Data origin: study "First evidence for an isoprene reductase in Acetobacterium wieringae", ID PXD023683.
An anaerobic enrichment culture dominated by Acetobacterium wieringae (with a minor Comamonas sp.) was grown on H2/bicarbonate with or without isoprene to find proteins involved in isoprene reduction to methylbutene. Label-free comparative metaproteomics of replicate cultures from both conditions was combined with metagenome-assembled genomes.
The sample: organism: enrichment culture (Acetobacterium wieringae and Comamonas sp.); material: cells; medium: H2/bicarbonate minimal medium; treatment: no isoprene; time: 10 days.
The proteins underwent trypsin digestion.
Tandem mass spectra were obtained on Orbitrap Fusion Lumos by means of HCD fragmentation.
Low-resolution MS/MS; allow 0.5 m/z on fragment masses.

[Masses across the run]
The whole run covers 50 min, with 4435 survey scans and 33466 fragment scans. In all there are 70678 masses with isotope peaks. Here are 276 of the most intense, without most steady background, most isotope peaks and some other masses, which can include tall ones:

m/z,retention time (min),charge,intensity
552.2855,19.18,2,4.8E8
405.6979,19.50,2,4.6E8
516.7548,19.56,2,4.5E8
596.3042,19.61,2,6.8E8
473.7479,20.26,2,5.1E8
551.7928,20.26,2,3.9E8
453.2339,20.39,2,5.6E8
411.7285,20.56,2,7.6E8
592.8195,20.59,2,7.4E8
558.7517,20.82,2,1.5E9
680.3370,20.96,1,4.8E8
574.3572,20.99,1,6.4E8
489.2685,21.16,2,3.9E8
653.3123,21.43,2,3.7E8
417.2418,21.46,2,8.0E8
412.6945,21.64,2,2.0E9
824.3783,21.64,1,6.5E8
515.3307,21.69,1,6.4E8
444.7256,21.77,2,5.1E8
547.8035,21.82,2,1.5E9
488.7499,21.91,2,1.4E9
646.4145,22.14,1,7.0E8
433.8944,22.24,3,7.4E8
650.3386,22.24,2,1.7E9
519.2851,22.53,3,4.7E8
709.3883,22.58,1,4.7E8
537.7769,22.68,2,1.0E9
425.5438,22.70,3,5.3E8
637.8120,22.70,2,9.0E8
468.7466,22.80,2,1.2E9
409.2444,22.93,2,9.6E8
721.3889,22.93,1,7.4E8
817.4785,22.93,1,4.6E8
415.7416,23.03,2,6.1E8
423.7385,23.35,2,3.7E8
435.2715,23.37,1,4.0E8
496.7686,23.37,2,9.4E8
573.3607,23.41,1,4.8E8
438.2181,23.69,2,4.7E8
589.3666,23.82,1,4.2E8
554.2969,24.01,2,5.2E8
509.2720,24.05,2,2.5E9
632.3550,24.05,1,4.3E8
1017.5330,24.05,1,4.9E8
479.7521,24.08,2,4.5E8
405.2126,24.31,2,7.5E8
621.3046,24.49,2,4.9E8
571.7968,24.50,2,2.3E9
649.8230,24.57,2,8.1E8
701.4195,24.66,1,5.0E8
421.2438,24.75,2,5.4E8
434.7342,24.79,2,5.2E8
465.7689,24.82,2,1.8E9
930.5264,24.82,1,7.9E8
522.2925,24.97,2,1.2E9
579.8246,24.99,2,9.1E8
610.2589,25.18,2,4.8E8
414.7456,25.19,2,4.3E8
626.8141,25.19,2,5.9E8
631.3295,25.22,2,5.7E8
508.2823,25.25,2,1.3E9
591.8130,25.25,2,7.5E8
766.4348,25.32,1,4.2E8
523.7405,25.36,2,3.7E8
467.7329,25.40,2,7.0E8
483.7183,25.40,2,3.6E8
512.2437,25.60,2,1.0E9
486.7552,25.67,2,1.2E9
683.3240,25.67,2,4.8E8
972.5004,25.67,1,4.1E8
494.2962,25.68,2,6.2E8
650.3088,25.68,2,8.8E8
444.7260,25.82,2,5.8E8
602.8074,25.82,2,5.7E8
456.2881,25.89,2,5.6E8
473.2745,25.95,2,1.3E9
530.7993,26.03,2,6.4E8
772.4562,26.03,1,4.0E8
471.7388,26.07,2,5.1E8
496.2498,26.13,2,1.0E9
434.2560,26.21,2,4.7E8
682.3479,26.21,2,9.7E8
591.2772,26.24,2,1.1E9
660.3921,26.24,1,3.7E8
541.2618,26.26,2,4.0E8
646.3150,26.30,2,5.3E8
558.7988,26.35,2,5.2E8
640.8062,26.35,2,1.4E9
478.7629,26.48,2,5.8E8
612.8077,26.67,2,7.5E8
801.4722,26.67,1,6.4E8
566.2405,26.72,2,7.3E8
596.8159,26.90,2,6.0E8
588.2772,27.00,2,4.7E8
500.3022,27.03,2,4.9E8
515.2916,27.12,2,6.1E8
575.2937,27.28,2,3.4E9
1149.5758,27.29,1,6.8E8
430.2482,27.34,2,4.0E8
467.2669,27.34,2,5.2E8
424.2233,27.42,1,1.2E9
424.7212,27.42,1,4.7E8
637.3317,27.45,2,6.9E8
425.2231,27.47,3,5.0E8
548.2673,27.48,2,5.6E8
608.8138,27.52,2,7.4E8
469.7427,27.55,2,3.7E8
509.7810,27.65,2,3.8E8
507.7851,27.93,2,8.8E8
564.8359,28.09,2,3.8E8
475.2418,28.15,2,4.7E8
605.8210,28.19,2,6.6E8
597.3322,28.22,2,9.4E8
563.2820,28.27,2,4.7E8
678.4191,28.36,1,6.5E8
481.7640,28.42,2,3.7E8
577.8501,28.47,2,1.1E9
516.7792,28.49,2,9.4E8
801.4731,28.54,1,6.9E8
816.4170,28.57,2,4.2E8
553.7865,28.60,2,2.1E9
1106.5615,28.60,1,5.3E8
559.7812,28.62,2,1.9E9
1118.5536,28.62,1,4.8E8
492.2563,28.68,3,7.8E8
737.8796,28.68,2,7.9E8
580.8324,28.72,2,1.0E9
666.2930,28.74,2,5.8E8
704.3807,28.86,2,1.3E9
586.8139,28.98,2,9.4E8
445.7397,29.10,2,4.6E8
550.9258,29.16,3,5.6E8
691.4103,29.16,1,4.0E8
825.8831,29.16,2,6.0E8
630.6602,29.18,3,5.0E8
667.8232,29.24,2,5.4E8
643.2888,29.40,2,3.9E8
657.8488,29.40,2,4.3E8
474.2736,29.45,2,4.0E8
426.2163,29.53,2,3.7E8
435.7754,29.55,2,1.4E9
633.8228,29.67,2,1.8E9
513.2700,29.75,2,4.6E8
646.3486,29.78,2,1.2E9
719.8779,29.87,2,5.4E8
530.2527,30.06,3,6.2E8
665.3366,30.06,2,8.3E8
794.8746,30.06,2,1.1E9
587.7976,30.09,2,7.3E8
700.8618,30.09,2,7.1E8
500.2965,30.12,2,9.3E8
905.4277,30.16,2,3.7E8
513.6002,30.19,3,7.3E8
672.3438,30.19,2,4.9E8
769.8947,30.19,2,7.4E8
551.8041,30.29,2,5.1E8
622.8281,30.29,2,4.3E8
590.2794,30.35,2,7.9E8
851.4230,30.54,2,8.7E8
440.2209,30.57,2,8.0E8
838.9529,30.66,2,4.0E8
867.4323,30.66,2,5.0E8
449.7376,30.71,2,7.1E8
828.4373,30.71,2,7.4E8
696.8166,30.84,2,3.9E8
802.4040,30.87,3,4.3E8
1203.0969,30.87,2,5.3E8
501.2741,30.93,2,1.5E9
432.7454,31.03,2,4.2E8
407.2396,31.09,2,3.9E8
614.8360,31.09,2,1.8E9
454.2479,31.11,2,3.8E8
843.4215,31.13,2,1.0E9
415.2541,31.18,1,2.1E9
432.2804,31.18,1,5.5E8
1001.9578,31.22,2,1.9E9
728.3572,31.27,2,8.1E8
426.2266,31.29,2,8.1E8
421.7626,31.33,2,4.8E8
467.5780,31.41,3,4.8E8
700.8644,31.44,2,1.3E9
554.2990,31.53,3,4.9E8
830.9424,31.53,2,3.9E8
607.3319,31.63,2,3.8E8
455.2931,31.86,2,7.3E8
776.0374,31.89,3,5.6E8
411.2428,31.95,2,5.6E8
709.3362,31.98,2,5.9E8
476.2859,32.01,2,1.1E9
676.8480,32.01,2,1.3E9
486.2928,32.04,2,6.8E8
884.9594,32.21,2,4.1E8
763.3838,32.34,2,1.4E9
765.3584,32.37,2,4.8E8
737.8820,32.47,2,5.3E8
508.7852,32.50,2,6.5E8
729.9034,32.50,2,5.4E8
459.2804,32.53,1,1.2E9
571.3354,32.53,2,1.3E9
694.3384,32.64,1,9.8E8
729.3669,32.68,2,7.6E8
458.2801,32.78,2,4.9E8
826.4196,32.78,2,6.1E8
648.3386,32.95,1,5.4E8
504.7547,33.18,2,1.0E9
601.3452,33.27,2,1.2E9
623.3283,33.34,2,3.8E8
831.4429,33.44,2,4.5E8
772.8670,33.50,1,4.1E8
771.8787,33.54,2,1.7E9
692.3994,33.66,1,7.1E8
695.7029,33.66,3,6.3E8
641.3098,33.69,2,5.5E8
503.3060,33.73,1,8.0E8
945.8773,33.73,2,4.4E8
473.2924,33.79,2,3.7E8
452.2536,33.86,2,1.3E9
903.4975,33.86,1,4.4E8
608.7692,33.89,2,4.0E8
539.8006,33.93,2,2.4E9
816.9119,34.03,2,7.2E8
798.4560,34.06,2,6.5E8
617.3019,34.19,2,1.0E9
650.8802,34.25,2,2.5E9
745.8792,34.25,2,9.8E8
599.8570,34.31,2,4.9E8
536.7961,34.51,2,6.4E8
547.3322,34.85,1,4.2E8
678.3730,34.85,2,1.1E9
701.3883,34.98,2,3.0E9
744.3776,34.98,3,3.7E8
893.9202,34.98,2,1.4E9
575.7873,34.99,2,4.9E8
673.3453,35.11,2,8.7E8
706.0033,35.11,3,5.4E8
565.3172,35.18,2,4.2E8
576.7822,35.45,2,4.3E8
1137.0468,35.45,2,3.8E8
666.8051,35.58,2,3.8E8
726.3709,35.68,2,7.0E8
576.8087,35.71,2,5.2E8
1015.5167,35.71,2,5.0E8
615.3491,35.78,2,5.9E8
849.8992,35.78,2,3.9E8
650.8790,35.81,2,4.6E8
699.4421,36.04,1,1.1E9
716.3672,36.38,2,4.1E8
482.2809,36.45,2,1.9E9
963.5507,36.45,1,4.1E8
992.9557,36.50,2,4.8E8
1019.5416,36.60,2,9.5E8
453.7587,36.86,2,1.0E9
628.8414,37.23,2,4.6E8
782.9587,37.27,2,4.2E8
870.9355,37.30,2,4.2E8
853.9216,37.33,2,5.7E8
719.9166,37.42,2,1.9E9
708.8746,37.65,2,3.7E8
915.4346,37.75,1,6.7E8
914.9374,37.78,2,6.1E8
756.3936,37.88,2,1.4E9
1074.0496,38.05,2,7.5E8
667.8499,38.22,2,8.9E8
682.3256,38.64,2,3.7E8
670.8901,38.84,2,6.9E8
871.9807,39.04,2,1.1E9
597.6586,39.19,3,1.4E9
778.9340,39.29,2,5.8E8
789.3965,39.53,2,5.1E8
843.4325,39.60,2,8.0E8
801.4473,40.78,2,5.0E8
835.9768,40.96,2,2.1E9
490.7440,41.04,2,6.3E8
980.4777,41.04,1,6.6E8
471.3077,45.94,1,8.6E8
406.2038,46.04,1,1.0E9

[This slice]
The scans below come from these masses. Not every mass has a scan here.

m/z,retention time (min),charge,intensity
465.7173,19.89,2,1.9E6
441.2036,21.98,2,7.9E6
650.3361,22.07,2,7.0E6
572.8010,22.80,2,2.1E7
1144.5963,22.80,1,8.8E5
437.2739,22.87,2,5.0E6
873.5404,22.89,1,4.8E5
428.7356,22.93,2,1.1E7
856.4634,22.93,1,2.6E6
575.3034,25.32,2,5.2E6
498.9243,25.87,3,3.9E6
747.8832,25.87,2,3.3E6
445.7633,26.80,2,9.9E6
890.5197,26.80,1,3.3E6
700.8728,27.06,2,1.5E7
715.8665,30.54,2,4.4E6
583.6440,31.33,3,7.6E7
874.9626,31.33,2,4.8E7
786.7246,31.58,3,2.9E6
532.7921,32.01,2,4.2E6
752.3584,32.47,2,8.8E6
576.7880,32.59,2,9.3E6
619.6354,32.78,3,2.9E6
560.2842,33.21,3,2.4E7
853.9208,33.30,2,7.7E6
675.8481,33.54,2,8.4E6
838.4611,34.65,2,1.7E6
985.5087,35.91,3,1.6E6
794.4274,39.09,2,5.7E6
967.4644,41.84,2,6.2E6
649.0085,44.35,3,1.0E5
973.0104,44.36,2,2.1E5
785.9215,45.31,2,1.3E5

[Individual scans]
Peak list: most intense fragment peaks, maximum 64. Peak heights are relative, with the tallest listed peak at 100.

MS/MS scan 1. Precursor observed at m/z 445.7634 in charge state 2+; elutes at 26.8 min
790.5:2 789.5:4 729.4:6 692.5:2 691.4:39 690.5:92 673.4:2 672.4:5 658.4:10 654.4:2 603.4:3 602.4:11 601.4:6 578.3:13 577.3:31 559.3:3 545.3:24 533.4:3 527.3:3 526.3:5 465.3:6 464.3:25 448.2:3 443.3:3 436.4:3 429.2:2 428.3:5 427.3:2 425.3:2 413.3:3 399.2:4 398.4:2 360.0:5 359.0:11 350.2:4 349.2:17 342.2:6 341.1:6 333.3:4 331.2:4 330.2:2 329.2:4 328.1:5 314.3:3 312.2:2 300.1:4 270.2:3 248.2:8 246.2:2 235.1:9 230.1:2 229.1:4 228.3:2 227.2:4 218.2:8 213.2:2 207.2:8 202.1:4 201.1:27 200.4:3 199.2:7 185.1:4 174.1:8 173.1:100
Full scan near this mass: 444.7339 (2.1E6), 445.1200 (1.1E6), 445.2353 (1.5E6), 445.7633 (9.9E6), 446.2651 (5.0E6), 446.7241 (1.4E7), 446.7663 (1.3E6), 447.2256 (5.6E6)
Proposed peptide: TVIIDTTK 0.95
Peak assignments: a2 at 173.1; b2 at 201.1; y2 at 248.2; b3 at 314.3; y3-H2O at 331.2; y3 at 349.2; y3 13C at 350.2; b4 at 427.3; y4 at 464.3; y4 13C at 465.3; y5-H2O at 559.3; y5 at 577.3; y5 13C at 578.3; y6-H2O at 672.4; y6 at 690.5; y6 13C at 691.4; y7 at 789.5; y7 13C at 790.5

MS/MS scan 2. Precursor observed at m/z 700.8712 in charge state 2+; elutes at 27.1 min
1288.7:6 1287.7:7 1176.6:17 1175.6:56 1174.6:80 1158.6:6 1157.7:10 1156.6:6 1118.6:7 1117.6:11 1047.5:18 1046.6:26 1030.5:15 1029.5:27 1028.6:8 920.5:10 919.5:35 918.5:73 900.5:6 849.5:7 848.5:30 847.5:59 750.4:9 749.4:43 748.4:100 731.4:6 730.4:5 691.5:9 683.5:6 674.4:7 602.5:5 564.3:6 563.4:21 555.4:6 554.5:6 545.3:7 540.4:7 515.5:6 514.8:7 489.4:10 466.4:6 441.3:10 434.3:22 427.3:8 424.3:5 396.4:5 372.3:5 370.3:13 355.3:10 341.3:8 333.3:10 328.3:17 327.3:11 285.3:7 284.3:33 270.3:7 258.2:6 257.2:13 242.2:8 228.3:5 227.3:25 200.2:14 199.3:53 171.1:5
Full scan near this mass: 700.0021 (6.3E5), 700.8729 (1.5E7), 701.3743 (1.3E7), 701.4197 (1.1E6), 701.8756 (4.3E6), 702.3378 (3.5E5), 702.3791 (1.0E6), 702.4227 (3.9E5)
Proposed peptide: ILGAQAVGQEGTEK 0.99
Peak assignments: a2 at 199.3; b2 at 227.3; b3 at 284.3; a4 at 327.3; b4 at 355.3; y8^2 at 424.3; y4 at 434.3; b5-NH3 at 466.4; y5-H2O at 545.3; b6 at 554.5; y5 at 563.4; y5 13C at 564.3; y6-NH3 at 674.4; y6 at 691.5; y7-H2O at 730.4; y7-NH3 at 731.4; y7 at 748.4; y7 13C at 749.4; y8 at 847.5; y8 13C at 848.5; y9-H2O at 900.5; y9 at 918.5; y9 13C at 919.5; y10-H2O at 1028.6; y10-NH3 at 1029.5; y10-NH3 13C at 1030.5; y10 at 1046.6; y10 13C at 1047.5; y11 at 1117.6; y11 13C at 1118.6; y12-H2O at 1156.6; y12-NH3 at 1157.7; y12-NH3 13C at 1158.6; y12 at 1174.6; y12 13C at 1175.6; y13 at 1287.7; y13 13C at 1288.7

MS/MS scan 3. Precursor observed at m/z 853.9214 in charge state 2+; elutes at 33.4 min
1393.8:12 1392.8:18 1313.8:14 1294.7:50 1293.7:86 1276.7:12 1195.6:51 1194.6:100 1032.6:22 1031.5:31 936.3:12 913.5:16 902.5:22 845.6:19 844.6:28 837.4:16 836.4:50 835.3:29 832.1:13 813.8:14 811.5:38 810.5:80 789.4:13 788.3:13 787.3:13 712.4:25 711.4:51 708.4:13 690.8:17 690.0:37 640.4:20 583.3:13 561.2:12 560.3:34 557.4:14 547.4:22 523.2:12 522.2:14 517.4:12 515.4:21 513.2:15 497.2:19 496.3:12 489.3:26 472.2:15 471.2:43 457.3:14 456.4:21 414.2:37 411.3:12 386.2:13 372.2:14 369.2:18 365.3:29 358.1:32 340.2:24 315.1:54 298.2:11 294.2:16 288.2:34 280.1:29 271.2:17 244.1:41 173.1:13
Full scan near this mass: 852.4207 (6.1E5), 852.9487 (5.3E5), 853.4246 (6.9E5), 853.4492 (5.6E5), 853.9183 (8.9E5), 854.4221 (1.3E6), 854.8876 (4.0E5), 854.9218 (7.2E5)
Proposed peptide: DGAAVVYENQISGDLR 0.99
Peak assignments: b2 at 173.1; b3 at 244.1; y2-NH3 at 271.2; y2 at 288.2; b4-NH3 at 298.2; b4 at 315.1; a5 or y3-NH3 at 386.2; b5 at 414.2; b6 at 513.2; y5 at 547.4; y8 at 902.5; y9 at 1031.5; y9 13C at 1032.6; y10 at 1194.6; y10 13C at 1195.6; y11-NH3 or a13 at 1276.7; y11 at 1293.7; y11 13C at 1294.7; y12 at 1392.8; y12 13C at 1393.8

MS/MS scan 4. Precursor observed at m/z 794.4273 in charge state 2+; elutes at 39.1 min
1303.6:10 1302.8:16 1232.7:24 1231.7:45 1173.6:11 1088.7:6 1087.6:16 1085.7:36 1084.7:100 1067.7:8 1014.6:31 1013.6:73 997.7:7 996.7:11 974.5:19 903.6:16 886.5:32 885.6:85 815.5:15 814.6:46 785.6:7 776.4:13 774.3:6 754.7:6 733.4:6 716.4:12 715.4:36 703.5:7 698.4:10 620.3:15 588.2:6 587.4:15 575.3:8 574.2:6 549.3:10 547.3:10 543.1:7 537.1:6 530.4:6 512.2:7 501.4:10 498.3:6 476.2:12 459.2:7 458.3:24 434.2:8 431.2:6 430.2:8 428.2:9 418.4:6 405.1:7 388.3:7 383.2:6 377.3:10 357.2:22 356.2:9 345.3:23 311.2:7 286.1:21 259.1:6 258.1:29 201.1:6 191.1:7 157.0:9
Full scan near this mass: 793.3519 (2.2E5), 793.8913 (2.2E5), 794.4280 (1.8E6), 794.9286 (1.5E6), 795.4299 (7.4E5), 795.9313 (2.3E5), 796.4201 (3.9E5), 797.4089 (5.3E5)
Proposed peptide: VGEAFAQAVQEIGLR 0.99
Peak assignments: b2 at 157.0; a3 at 258.1; b3 at 286.1; y3 at 345.3; b4 at 357.2; y4 at 458.3; y4 13C at 459.2; a5 at 476.2; y9-H2O^2 at 498.3; y10^2 at 543.1; a6 at 547.3; b6 at 575.3; y5 at 587.4; y5 13C at 588.2; y6-NH3 at 698.4; b7 at 703.5; y6 at 715.4; y6 13C at 716.4; b8 at 774.3; parent-H2O^2 at 785.6; y7 at 814.6; y7 13C at 815.5; y8 at 885.6; y8 13C at 886.5; y9-NH3 at 996.7; y9-NH3 13C at 997.7; y9 at 1013.6; y9 13C at 1014.6; y10-NH3 at 1067.7; y10 at 1084.7; y10 13C at 1085.7; y11 at 1231.7; y11 13C at 1232.7; y12 at 1302.8; y12 13C at 1303.6

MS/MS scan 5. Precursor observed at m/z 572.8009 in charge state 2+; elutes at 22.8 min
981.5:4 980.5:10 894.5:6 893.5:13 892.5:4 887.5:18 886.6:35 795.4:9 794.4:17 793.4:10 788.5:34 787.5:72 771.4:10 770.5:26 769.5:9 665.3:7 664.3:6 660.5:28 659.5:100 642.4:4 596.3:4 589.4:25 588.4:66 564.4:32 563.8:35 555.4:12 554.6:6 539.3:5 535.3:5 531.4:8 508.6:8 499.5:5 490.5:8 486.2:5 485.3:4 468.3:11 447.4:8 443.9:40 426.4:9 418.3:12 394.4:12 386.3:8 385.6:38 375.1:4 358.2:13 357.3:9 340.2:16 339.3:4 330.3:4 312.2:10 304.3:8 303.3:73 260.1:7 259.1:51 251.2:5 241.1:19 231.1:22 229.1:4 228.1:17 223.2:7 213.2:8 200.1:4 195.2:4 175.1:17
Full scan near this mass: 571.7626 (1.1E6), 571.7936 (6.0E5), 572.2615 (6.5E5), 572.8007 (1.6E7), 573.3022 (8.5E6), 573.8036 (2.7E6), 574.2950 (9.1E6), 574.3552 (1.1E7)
Proposed peptide: EEVQAGLDKR 0.99
Peak assignments: y1 at 175.1; a2 at 231.1; b2-H2O at 241.1; b2 at 259.1; y2 at 303.3; b3-H2O at 340.2; b3 at 358.2; y7^2 at 394.4; y3 at 418.3; y8^2 at 443.9; b4-H2O at 468.3; b4 at 486.2; y9^2 at 508.6; y4 at 531.4; b5-H2O at 539.3; parent-H2O^2 at 563.8; y5 at 588.4; y5 13C at 589.4; b6-H2O at 596.3; y6-NH3 at 642.4; y6 at 659.5; y6 13C at 660.5; y7-H2O at 769.5; y7-NH3 at 770.5; y7-NH3 13C at 771.4; y7 at 787.5; y7 13C at 788.5; y8 at 886.6; y8 13C at 887.5

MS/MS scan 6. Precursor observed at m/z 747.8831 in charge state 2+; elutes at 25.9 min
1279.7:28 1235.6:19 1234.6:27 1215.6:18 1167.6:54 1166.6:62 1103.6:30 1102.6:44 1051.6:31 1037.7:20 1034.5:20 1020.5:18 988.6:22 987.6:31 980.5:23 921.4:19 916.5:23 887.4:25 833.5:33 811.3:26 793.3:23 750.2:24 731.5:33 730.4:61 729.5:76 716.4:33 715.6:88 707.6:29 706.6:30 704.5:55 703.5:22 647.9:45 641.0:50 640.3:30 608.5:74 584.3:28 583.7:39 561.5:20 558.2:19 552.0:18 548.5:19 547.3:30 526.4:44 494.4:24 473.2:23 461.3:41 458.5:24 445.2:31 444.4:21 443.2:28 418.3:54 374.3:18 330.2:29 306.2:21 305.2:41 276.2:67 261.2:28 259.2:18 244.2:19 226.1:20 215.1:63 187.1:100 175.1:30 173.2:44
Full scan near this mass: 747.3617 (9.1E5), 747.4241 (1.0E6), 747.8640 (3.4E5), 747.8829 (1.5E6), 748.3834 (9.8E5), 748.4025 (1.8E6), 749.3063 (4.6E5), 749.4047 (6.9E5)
Proposed peptide: SLKEEYHYAINK 0.99
Peak assignments: a2 at 173.2; y2-NH3 at 244.2; y2 at 261.2; y3 at 374.3; y4 at 445.2; b4 at 458.5; b9^2 at 561.5; y5 at 608.5; y10^2 at 647.9; y11^2 at 704.5; b6 at 750.2; b7 at 887.4; y8-NH3 at 1020.5; y8 at 1037.7; y9 at 1166.6; y9 13C at 1167.6; b10 at 1234.6; b10 13C at 1235.6

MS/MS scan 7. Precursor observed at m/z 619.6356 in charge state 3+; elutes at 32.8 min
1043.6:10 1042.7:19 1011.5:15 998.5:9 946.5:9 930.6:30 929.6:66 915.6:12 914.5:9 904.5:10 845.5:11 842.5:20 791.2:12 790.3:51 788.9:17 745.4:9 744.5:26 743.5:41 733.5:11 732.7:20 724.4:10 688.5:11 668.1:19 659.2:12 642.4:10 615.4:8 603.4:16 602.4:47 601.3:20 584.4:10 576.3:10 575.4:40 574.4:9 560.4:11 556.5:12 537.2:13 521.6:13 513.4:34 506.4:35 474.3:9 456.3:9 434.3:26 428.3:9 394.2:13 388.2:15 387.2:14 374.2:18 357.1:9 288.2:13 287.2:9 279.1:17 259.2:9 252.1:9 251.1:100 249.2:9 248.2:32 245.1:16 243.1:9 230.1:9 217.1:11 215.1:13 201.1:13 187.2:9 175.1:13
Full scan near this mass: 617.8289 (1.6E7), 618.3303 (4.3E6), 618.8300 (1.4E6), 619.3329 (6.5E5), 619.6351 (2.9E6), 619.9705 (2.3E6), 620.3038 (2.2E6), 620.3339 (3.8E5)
Proposed peptide: DYDEEYLSVTEPIRK 0.99
Peak assignments: a2 at 251.1; b2 at 279.1; b3 at 394.2; y4 at 513.4; y5 at 642.4; y11^2 at 668.1; y12^2 at 732.7; y6 at 743.5; y6 13C at 744.5; y13^2 at 790.3; y7 at 842.5; y8 at 929.6; y8 13C at 930.6; y9 at 1042.7; y9 13C at 1043.6

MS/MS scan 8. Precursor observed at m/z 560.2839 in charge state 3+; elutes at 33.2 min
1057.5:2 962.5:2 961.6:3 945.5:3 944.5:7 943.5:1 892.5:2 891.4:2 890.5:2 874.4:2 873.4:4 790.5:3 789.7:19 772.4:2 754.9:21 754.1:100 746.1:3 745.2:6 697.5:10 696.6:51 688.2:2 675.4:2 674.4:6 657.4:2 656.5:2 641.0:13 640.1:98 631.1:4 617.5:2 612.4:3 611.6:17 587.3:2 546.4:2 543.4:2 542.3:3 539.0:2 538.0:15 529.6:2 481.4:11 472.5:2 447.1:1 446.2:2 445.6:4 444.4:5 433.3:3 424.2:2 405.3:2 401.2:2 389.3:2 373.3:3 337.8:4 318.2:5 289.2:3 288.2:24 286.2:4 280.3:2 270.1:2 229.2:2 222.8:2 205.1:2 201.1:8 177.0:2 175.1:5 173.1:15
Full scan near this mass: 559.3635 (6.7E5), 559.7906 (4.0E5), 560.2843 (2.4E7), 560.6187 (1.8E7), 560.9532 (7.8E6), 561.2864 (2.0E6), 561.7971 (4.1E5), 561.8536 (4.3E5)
Proposed peptide: TADIGFLATDDDIRR 0.99
Peak assignments: b2 at 173.1; y1 at 175.1; b4^2 at 201.1; y3^2 at 222.8; b3-H2O at 270.1; b3 at 288.2; y5^2 at 337.8; a4 at 373.3; y3 at 444.4; y8^2 at 481.4; y9^2 at 538.0; y4-NH3 at 542.3; y10^2 at 611.6; y11^2 at 640.1; y5-NH3 at 657.4; y5 at 674.4; y5 13C at 675.4; y12^2 at 696.6; y13^2 at 754.1; y6-NH3 at 772.4; y14^2 at 789.7; y7-NH3 at 873.4; y7-NH3 13C at 874.4; y8-NH3 at 944.5; y8-NH3 13C at 945.5; y8 at 961.6; y8 13C at 962.5; y9-NH3 at 1057.5

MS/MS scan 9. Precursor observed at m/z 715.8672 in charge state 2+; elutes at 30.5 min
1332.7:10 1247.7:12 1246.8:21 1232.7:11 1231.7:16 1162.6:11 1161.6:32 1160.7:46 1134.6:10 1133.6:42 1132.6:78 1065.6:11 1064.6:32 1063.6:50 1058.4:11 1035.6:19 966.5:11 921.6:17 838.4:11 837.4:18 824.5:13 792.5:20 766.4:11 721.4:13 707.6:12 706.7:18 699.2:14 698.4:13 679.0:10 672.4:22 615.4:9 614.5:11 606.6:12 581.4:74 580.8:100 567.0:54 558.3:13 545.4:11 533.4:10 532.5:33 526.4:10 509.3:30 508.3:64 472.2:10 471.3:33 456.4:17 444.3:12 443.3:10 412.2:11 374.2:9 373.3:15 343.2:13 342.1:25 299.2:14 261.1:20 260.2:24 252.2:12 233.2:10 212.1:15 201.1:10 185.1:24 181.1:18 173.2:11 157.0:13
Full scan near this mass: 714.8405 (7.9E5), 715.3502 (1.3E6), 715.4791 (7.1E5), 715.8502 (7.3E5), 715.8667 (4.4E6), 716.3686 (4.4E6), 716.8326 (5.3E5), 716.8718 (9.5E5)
Proposed peptide: SPNPNEANYAILK 0.99
Peak assignments: a2 at 157.0; b2 at 185.1; y2 at 260.2; b3 at 299.2; y3 at 373.3; y4 at 444.3; y10^2 at 567.0; y12^2 at 672.4; y6 at 721.4; y7 at 792.5; b8 at 824.5; y8 at 921.6; y9 at 1035.6; b10 at 1058.4; y10 at 1132.6; y10 13C at 1133.6; y11 at 1246.8; y11 13C at 1247.7

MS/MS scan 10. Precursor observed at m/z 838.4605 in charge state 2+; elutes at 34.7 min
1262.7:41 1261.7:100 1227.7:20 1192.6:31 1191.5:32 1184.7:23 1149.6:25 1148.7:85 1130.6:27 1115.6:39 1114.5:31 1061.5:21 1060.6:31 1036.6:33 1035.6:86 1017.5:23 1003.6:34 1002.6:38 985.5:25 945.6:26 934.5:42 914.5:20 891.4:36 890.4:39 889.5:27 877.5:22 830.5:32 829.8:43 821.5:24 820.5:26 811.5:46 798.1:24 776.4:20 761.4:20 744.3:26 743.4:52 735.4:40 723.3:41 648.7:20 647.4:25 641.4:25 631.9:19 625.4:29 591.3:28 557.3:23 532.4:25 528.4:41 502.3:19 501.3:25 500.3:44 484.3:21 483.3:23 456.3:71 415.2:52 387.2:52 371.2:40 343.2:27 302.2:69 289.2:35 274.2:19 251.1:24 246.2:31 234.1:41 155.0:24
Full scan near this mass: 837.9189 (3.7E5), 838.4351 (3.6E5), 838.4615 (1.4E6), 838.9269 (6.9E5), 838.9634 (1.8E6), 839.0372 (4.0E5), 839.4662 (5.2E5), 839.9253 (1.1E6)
Proposed peptide: GPFIIITGHDLHDLK 0.99
Peak assignments: b2 at 155.0; a3 at 274.2; b3 at 302.2; a4 at 387.2; b4 at 415.2; a5 at 500.3; b5 at 528.4; y5 at 625.4; b6 at 641.4; y13^2 at 761.4; parent-H2O^2 at 829.8; y7 at 877.5; y8 at 934.5; y9-H2O at 1017.5; y9 at 1035.6; y9 13C at 1036.6; y10-H2O at 1130.6; y10 at 1148.7; y10 13C at 1149.6; y11 at 1261.7; y11 13C at 1262.7

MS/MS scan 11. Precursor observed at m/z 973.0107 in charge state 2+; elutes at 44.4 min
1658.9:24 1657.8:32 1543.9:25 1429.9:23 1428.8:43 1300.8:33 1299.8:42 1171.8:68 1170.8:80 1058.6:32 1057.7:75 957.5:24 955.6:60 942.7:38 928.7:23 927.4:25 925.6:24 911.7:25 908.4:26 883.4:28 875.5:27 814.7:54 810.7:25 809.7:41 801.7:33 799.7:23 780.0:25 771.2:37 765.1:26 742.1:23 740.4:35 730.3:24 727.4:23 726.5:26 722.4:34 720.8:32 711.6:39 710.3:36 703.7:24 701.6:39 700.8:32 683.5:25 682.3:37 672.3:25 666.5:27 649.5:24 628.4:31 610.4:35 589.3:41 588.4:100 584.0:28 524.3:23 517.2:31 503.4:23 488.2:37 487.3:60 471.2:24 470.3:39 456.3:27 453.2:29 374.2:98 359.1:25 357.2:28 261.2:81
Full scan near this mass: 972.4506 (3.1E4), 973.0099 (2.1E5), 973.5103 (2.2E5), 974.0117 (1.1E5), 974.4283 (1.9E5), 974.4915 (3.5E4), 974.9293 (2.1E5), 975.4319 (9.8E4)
Proposed peptide: SSLNDEELDQLITLLNK 0.99
Peak assignments: y2 at 261.2; y3-NH3 at 357.2; y3 at 374.2; y4 at 487.3; b5 at 517.2; y5 at 588.4; y5 13C at 589.3; y6 at 701.6; y7 at 814.7; y8-NH3 at 925.6; y8 at 942.7; y9 at 1057.7; y9 13C at 1058.6; y10 at 1170.8; y10 13C at 1171.8; y11 at 1299.8; y11 13C at 1300.8; y12 at 1428.8; y12 13C at 1429.9; y13 at 1543.9; y14 at 1657.8; y14 13C at 1658.9

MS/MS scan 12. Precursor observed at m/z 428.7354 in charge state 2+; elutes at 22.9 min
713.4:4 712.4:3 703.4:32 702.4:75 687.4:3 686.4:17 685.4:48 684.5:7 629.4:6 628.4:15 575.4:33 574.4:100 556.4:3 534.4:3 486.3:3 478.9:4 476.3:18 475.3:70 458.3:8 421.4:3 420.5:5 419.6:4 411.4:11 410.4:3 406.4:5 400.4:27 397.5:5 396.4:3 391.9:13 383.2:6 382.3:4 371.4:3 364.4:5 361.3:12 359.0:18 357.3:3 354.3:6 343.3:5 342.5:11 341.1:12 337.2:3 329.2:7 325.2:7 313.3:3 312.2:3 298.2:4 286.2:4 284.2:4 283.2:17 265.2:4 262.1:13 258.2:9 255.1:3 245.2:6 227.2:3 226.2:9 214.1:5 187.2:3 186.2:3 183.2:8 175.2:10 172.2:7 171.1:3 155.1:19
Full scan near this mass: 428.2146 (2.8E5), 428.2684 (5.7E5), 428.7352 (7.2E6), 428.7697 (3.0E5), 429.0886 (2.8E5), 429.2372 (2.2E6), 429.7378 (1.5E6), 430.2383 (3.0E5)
Proposed peptide: GPQVNVSR 0.99
Peak assignments: b2 at 155.1; y1 at 175.2; y2-NH3 at 245.2; a3 at 255.1; y2 at 262.1; b3-H2O at 265.2; b3 at 283.2; a4 at 354.3; y3 at 361.3; b4 at 382.3; y7^2 at 400.4; y4-NH3 at 458.3; y4 at 475.3; y4 13C at 476.3; y5-H2O at 556.4; y5 at 574.4; y5 13C at 575.4; y6-H2O at 684.5; y6-NH3 at 685.4; y6-NH3 13C at 686.4; y6 at 702.4; y6 13C at 703.4

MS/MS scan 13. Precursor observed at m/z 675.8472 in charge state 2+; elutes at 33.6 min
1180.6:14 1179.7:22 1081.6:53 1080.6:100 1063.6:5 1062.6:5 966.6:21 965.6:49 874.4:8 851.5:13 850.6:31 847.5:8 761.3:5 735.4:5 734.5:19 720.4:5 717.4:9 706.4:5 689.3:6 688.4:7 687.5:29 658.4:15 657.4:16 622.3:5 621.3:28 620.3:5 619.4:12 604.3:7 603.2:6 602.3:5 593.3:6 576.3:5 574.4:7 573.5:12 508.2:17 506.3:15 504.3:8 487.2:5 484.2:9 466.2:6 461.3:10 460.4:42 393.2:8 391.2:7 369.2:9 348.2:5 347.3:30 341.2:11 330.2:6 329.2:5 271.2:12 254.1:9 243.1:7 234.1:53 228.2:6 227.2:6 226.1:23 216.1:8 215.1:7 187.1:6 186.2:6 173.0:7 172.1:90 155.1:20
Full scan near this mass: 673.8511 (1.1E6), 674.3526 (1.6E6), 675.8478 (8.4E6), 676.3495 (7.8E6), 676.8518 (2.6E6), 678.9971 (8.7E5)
Proposed peptide: GNVDDYNILISK 0.99
Peak assignments: b2-NH3 at 155.1; b2 at 172.1; y2-H2O at 216.1; y2 at 234.1; a3 at 243.1; b3-NH3 at 254.1; b3 at 271.2; y3-H2O at 329.2; y3-NH3 at 330.2; y3 at 347.3; b4-NH3 at 369.2; y4 at 460.4; y4 13C at 461.3; b5-NH3 at 484.2; y5 at 573.5; y6 at 687.5; y6 13C at 688.4; b7-NH3 at 761.3; y7 at 850.6; y7 13C at 851.5; b8-NH3 at 874.4; y8 at 965.6; y8 13C at 966.6; y9-H2O at 1062.6; y9-NH3 at 1063.6; y9 at 1080.6; y9 13C at 1081.6; y10 at 1179.7; y10 13C at 1180.6

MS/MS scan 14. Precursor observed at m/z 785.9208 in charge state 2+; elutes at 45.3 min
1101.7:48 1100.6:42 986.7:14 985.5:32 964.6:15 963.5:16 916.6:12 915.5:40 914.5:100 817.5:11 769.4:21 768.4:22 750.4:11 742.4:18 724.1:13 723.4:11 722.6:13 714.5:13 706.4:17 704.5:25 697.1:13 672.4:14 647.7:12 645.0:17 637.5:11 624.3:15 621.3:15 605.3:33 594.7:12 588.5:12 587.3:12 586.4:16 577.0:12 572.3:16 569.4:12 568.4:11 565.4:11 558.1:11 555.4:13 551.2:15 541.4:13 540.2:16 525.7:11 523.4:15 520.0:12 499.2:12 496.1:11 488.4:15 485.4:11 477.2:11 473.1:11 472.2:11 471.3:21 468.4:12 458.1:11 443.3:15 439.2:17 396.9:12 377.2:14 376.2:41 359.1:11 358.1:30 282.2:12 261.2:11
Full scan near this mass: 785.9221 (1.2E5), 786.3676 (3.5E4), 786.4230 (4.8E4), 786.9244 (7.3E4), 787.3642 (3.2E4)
Proposed peptide: [Gln->pyro-Glu]-QVFLDAPLVEESLK 0.99
Peak assignments: b3 at 358.1; a4 at 443.3; b4 at 471.3; b5-H2O at 568.4; b5-NH3 at 569.4; b5 at 586.4; y5 at 605.3; y6 at 704.5; y7 at 817.5; y8 at 914.5; y8 13C at 915.5; y9 at 985.5; y9 13C at 986.7; y10 at 1100.6

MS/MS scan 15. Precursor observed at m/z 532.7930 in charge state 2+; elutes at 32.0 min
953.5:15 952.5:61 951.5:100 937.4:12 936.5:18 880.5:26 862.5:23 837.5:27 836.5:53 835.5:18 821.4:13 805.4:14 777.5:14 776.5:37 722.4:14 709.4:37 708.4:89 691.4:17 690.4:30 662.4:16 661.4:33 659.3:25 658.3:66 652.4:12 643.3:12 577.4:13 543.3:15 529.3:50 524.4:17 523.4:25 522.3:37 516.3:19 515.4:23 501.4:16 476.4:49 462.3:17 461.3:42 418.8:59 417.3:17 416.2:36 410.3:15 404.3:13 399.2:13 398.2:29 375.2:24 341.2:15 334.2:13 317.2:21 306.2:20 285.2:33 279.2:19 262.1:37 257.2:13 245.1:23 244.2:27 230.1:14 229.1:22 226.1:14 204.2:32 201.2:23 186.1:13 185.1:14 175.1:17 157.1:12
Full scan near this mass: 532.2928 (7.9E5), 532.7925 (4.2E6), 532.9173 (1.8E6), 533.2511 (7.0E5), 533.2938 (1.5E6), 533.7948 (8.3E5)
Proposed peptide: IDKWFLDK 0.95
Peak assignments: a2 at 201.2; b2 at 229.1; y2-H2O at 244.2; y2 at 262.1; y3 at 375.2; y6^2 at 418.8; y7^2 at 476.4; a4 at 515.4; y4 at 522.3; b4 at 543.3; b5 at 690.4; y5 at 708.4; y5 13C at 709.4; y6 at 836.5; y6 13C at 837.5; y7 at 951.5; y7 13C at 952.5

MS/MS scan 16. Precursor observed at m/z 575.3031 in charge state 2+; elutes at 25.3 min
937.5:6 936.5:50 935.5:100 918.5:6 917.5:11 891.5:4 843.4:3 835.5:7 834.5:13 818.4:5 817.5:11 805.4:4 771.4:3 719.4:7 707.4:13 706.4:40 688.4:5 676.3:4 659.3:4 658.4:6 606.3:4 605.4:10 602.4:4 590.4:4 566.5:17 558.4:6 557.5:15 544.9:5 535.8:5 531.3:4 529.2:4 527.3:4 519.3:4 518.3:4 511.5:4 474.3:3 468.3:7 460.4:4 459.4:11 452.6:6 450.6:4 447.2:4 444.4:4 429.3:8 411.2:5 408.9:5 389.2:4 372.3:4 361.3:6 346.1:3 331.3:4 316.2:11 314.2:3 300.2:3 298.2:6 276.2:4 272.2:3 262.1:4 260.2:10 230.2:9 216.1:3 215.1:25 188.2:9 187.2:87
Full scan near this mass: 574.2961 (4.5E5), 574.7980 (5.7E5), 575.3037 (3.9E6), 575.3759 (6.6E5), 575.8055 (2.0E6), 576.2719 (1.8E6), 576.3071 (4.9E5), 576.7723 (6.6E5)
Proposed peptide: TITQTSEELK 0.99
Peak assignments: a2 at 187.2; b2 at 215.1; y2 at 260.2; b3-H2O at 298.2; b3 at 316.2; y3-NH3 at 372.3; y3 at 389.2; b4 at 444.4; y8-H2O^2 at 459.4; y4 at 518.3; b5-H2O at 527.3; parent-H2O^2 at 566.5; y5 at 605.4; y5 13C at 606.3; y6-H2O at 688.4; y6 at 706.4; y6 13C at 707.4; y7-NH3 at 817.5; y7-NH3 13C at 818.4; y7 at 834.5; y7 13C at 835.5; y8-H2O at 917.5; y8 at 935.5; y8 13C at 936.5

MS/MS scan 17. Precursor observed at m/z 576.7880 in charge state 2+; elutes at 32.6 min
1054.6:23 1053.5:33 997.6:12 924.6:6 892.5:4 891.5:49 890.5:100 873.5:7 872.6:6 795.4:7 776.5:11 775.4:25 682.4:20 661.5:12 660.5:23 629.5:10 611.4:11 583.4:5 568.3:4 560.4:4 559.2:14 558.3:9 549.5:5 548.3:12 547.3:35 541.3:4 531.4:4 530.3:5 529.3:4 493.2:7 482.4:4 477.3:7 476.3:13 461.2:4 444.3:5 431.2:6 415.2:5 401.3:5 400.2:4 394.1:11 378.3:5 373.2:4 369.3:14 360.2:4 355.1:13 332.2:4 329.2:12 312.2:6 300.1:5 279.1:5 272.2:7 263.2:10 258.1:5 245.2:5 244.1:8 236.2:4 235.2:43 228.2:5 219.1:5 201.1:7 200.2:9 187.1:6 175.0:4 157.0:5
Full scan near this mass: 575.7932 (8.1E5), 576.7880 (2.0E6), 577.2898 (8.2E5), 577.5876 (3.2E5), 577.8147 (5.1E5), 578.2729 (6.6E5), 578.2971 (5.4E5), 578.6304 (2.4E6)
Proposed peptide: VYDDIAFGPR 0.99
Peak assignments: y1 at 175.0; a2 at 235.2; b2 at 263.2; y2 at 272.2; y3-NH3 at 312.2; y3 at 329.2; b3-H2O at 360.2; b3 at 378.3; y4 at 476.3; b4 at 493.2; y5-H2O at 529.3; y5-NH3 at 530.3; y5 at 547.3; y5 13C at 548.3; y6 at 660.5; y6 13C at 661.5; y7 at 775.4; y7 13C at 776.5; y8 at 890.5; y8 13C at 891.5; y9 at 1053.5; y9 13C at 1054.6

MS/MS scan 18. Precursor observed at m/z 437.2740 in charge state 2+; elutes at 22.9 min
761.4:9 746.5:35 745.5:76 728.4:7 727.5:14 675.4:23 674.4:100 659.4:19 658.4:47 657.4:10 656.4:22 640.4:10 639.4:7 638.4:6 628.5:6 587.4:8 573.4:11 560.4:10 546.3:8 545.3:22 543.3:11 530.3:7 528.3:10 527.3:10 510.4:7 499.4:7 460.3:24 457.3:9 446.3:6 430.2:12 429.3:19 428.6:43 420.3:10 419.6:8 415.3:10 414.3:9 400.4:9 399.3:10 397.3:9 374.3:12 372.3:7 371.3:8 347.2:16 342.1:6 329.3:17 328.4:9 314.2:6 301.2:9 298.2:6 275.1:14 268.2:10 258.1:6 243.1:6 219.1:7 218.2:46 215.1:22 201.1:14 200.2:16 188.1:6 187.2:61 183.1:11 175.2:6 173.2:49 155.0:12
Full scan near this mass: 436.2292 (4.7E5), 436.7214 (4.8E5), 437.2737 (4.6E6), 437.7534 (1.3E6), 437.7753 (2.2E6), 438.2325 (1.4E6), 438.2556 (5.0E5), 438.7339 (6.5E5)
Proposed peptide: KATIIEAK 0.99
Peak assignments: b2-NH3 at 183.1; b2 at 200.2; y2 at 218.2; b3 at 301.2; y3 at 347.2; b4-NH3 at 397.3; b4 at 414.3; parent-H2O^2 at 428.6; y4 at 460.3; a5 at 499.4; b5-NH3 at 510.4; b5 at 527.3; y5 at 573.4; a6 at 628.5; b6-H2O at 638.4; b6-NH3 at 639.4; b6 at 656.4; y6 at 674.4; y6 13C at 675.4; b7 at 727.5; y7 at 745.5; y7 13C at 746.5

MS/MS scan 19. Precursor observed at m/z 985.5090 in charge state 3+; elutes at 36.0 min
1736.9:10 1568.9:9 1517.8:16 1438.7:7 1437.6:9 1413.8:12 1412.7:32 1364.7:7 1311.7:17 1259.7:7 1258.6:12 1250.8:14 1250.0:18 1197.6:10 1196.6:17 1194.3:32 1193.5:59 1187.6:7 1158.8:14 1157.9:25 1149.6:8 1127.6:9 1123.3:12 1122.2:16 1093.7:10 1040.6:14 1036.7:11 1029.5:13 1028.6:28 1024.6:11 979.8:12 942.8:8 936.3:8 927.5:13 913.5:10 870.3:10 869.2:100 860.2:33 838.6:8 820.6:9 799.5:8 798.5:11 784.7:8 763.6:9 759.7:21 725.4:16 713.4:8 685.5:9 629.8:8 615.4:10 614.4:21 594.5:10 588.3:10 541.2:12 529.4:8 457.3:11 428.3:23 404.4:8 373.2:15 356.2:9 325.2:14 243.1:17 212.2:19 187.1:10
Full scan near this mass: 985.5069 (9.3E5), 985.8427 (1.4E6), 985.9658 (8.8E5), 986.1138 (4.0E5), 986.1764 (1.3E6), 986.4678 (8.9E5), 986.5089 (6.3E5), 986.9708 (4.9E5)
Proposed peptide: TLNQIAAGDLSAEIQSQGDRDEITPALK 0.90
Peak assignments: a2 at 187.1; y2-NH3 at 243.1; y4 at 428.3; b4 at 457.3; y5 at 529.4; b15^2 at 763.6; y17^2 at 936.3; y9-H2O at 1024.6; y20^2 at 1093.7; y21^2 at 1122.2; a12 at 1127.6; y22^2 or y10 at 1157.9; y23^2 at 1193.5; y11-H2O at 1196.6; y11-H2O 13C at 1197.6; y24^2 at 1250.0; y13-NH3 at 1412.7; y13-NH3 13C at 1413.8

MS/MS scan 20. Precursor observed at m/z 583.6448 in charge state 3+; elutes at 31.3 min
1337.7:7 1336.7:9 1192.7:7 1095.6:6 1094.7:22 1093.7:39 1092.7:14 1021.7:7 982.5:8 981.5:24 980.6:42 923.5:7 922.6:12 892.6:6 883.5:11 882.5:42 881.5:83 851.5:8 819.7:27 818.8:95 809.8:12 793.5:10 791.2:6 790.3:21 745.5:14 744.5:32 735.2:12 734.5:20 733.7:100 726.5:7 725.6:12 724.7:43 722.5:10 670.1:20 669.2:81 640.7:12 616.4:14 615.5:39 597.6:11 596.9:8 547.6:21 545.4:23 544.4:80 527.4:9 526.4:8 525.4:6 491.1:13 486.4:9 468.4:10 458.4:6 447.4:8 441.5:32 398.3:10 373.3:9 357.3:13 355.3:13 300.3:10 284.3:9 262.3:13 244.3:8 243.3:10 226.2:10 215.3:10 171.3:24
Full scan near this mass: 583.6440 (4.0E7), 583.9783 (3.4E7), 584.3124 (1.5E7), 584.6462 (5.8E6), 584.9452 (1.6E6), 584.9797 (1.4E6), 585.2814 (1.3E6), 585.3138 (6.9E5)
Proposed peptide: IGIEGSVLVHEAPGQDK 0.99
Peak assignments: b2 at 171.3; y2 at 262.3; b3 at 284.3; y11^3 at 398.3; y8^2 at 441.5; y4 at 447.4; y9^2 at 491.1; y5-H2O at 526.4; y5-NH3 or y15^3 at 527.4; y5 at 544.4; y5 13C at 545.4; y10^2 at 547.6; y11^2 at 596.9; y6 at 615.5; y6 13C at 616.4; y12^2 at 640.7; y13^2 at 669.2; y14^2 at 733.7; y7 at 744.5; y7 13C at 745.5; y15^2 at 790.3; y16-H2O^2 at 809.8; y16^2 at 818.8; y8 at 881.5; y8 13C at 882.5; y9 at 980.6; y9 13C at 981.5; y10 at 1093.7; y10 13C at 1094.7; y11 at 1192.7; y13 at 1336.7; y13 13C at 1337.7

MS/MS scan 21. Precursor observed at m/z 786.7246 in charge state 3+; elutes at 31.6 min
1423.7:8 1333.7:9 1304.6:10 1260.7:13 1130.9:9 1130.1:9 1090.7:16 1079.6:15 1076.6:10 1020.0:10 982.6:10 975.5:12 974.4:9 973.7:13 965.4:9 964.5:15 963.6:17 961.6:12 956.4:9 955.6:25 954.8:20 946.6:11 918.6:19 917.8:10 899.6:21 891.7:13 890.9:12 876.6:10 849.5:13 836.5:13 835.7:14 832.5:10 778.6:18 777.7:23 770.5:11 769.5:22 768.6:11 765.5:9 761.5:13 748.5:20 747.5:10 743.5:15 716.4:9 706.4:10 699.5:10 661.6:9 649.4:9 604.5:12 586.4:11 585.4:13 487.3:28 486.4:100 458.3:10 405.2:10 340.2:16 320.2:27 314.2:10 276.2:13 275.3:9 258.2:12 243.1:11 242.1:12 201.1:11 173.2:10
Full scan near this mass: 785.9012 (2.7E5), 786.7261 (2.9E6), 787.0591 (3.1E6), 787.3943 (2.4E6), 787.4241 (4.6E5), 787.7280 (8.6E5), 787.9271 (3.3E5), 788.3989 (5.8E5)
Proposed peptide: VGYLQQNAYNKDDTYVPLEK 0.99
Peak assignments: y2-H2O at 258.2; y2 at 276.2; b3 at 320.2; y4 at 486.4; y4 13C at 487.3; y5 at 585.4; y10^2 at 604.5; y11^2 at 661.6; y6 at 748.5; y14^2 at 835.7; y7 at 849.5; y15^2 at 899.6; y16^2 at 963.6; y8 at 964.5; y8 13C at 965.4; y17^2 at 1020.0; y9 at 1079.6; y19^2 at 1130.1; y11-NH3 at 1304.6

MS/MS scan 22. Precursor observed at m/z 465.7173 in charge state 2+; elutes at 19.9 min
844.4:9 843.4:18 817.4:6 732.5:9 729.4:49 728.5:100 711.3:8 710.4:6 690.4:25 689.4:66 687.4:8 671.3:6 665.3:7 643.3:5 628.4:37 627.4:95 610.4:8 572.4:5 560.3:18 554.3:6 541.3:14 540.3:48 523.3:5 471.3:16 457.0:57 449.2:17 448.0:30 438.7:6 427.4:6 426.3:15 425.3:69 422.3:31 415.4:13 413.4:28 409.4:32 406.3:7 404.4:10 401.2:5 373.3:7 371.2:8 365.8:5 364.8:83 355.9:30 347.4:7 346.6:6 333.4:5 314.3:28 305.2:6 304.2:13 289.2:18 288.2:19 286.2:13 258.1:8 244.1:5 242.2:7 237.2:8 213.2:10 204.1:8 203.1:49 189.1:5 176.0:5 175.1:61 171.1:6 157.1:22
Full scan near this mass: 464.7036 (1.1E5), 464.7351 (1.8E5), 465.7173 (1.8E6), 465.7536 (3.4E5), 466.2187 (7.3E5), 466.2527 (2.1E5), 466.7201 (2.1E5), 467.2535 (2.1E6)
Proposed peptide: SDTSDHLR 0.99
Peak assignments: y1-H2O at 157.1; a2 or y1 at 175.1; b2 at 203.1; b3-H2O at 286.2; y2 at 288.2; b3 at 304.2; y5^2 at 314.3; y6-H2O^2 at 355.9; y6^2 at 364.8; b4-H2O at 373.3; y7-H2O^2 at 413.4; y7^2 at 422.3; y3 at 425.3; y3 13C at 426.3; parent-H2O^2 at 457.0; y4-NH3 at 523.3; y4 at 540.3; y4 13C at 541.3; y5-NH3 at 610.4; y5 at 627.4; y5 13C at 628.4; b6 at 643.3; y6-H2O at 710.4; y6-NH3 at 711.3; y6 at 728.5; y6 13C at 729.4; y7 at 843.4; y7 13C at 844.4

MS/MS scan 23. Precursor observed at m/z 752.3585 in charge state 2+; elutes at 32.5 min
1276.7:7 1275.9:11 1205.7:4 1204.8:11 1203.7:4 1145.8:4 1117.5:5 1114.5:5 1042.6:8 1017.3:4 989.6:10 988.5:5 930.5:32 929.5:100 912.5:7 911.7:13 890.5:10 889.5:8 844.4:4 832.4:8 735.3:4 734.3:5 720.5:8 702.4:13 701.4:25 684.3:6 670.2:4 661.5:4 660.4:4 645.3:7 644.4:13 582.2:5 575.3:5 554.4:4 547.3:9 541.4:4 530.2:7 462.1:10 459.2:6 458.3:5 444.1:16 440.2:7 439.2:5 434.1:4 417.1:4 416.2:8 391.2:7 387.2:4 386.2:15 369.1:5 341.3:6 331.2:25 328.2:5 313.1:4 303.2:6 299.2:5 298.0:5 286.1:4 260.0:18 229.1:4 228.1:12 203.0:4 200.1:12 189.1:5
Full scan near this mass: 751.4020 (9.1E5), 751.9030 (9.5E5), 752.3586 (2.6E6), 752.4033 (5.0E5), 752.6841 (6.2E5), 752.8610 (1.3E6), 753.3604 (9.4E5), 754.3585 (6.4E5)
Proposed peptide: MGAMAIPMGPGNTQK 0.99
Peak assignments: b2 at 189.1; b3 at 260.0; b4 at 391.2; a5 at 434.1; b5-H2O at 444.1; b5 at 462.1; y5-NH3 at 530.2; y5 at 547.3; b6 at 575.3; y6 at 644.4; y6 13C at 645.3; y7-NH3 at 684.3; y7 at 701.4; y7 13C at 702.4; y9 at 929.5; y9 13C at 930.5; y10 at 1042.6

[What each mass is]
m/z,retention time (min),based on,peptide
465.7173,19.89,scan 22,SDTSDHLR
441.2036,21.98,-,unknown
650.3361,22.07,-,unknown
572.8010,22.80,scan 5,EEVQAGLDKR
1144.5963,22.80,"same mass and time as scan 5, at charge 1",EEVQAGLDKR
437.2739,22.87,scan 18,KATIIEAK
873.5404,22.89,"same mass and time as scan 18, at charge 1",KATIIEAK
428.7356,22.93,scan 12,GPQVNVSR
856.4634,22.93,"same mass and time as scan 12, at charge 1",GPQVNVSR
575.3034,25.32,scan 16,TITQTSEELK
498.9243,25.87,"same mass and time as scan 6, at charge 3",SLKEEYHYAINK
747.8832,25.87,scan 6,SLKEEYHYAINK
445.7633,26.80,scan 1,TVIIDTTK
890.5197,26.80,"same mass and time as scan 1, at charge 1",TVIIDTTK
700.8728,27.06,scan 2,ILGAQAVGQEGTEK
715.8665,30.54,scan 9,SPNPNEANYAILK
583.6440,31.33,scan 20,IGIEGSVLVHEAPGQDK
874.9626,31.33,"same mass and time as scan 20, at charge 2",IGIEGSVLVHEAPGQDK
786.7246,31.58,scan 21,VGYLQQNAYNKDDTYVPLEK
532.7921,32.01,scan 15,IDKWFLDK
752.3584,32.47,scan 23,MGAMAIPMGPGNTQK
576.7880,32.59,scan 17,VYDDIAFGPR
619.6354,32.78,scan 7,DYDEEYLSVTEPIRK
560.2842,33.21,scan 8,TADIGFLATDDDIRR
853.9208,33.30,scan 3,DGAAVVYENQISGDLR
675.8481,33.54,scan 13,GNVDDYNILISK
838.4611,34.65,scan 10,GPFIIITGHDLHDLK
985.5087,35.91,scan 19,TLNQIAAGDLSAEIQSQGDRDEITPALK
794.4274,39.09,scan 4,VGEAFAQAVQEIGLR
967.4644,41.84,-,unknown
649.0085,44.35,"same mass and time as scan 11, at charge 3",SSLNDEELDQLITLLNK
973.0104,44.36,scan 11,SSLNDEELDQLITLLNK
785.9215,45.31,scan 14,[Gln->pyro-Glu]-QVFLDAPLVEESLK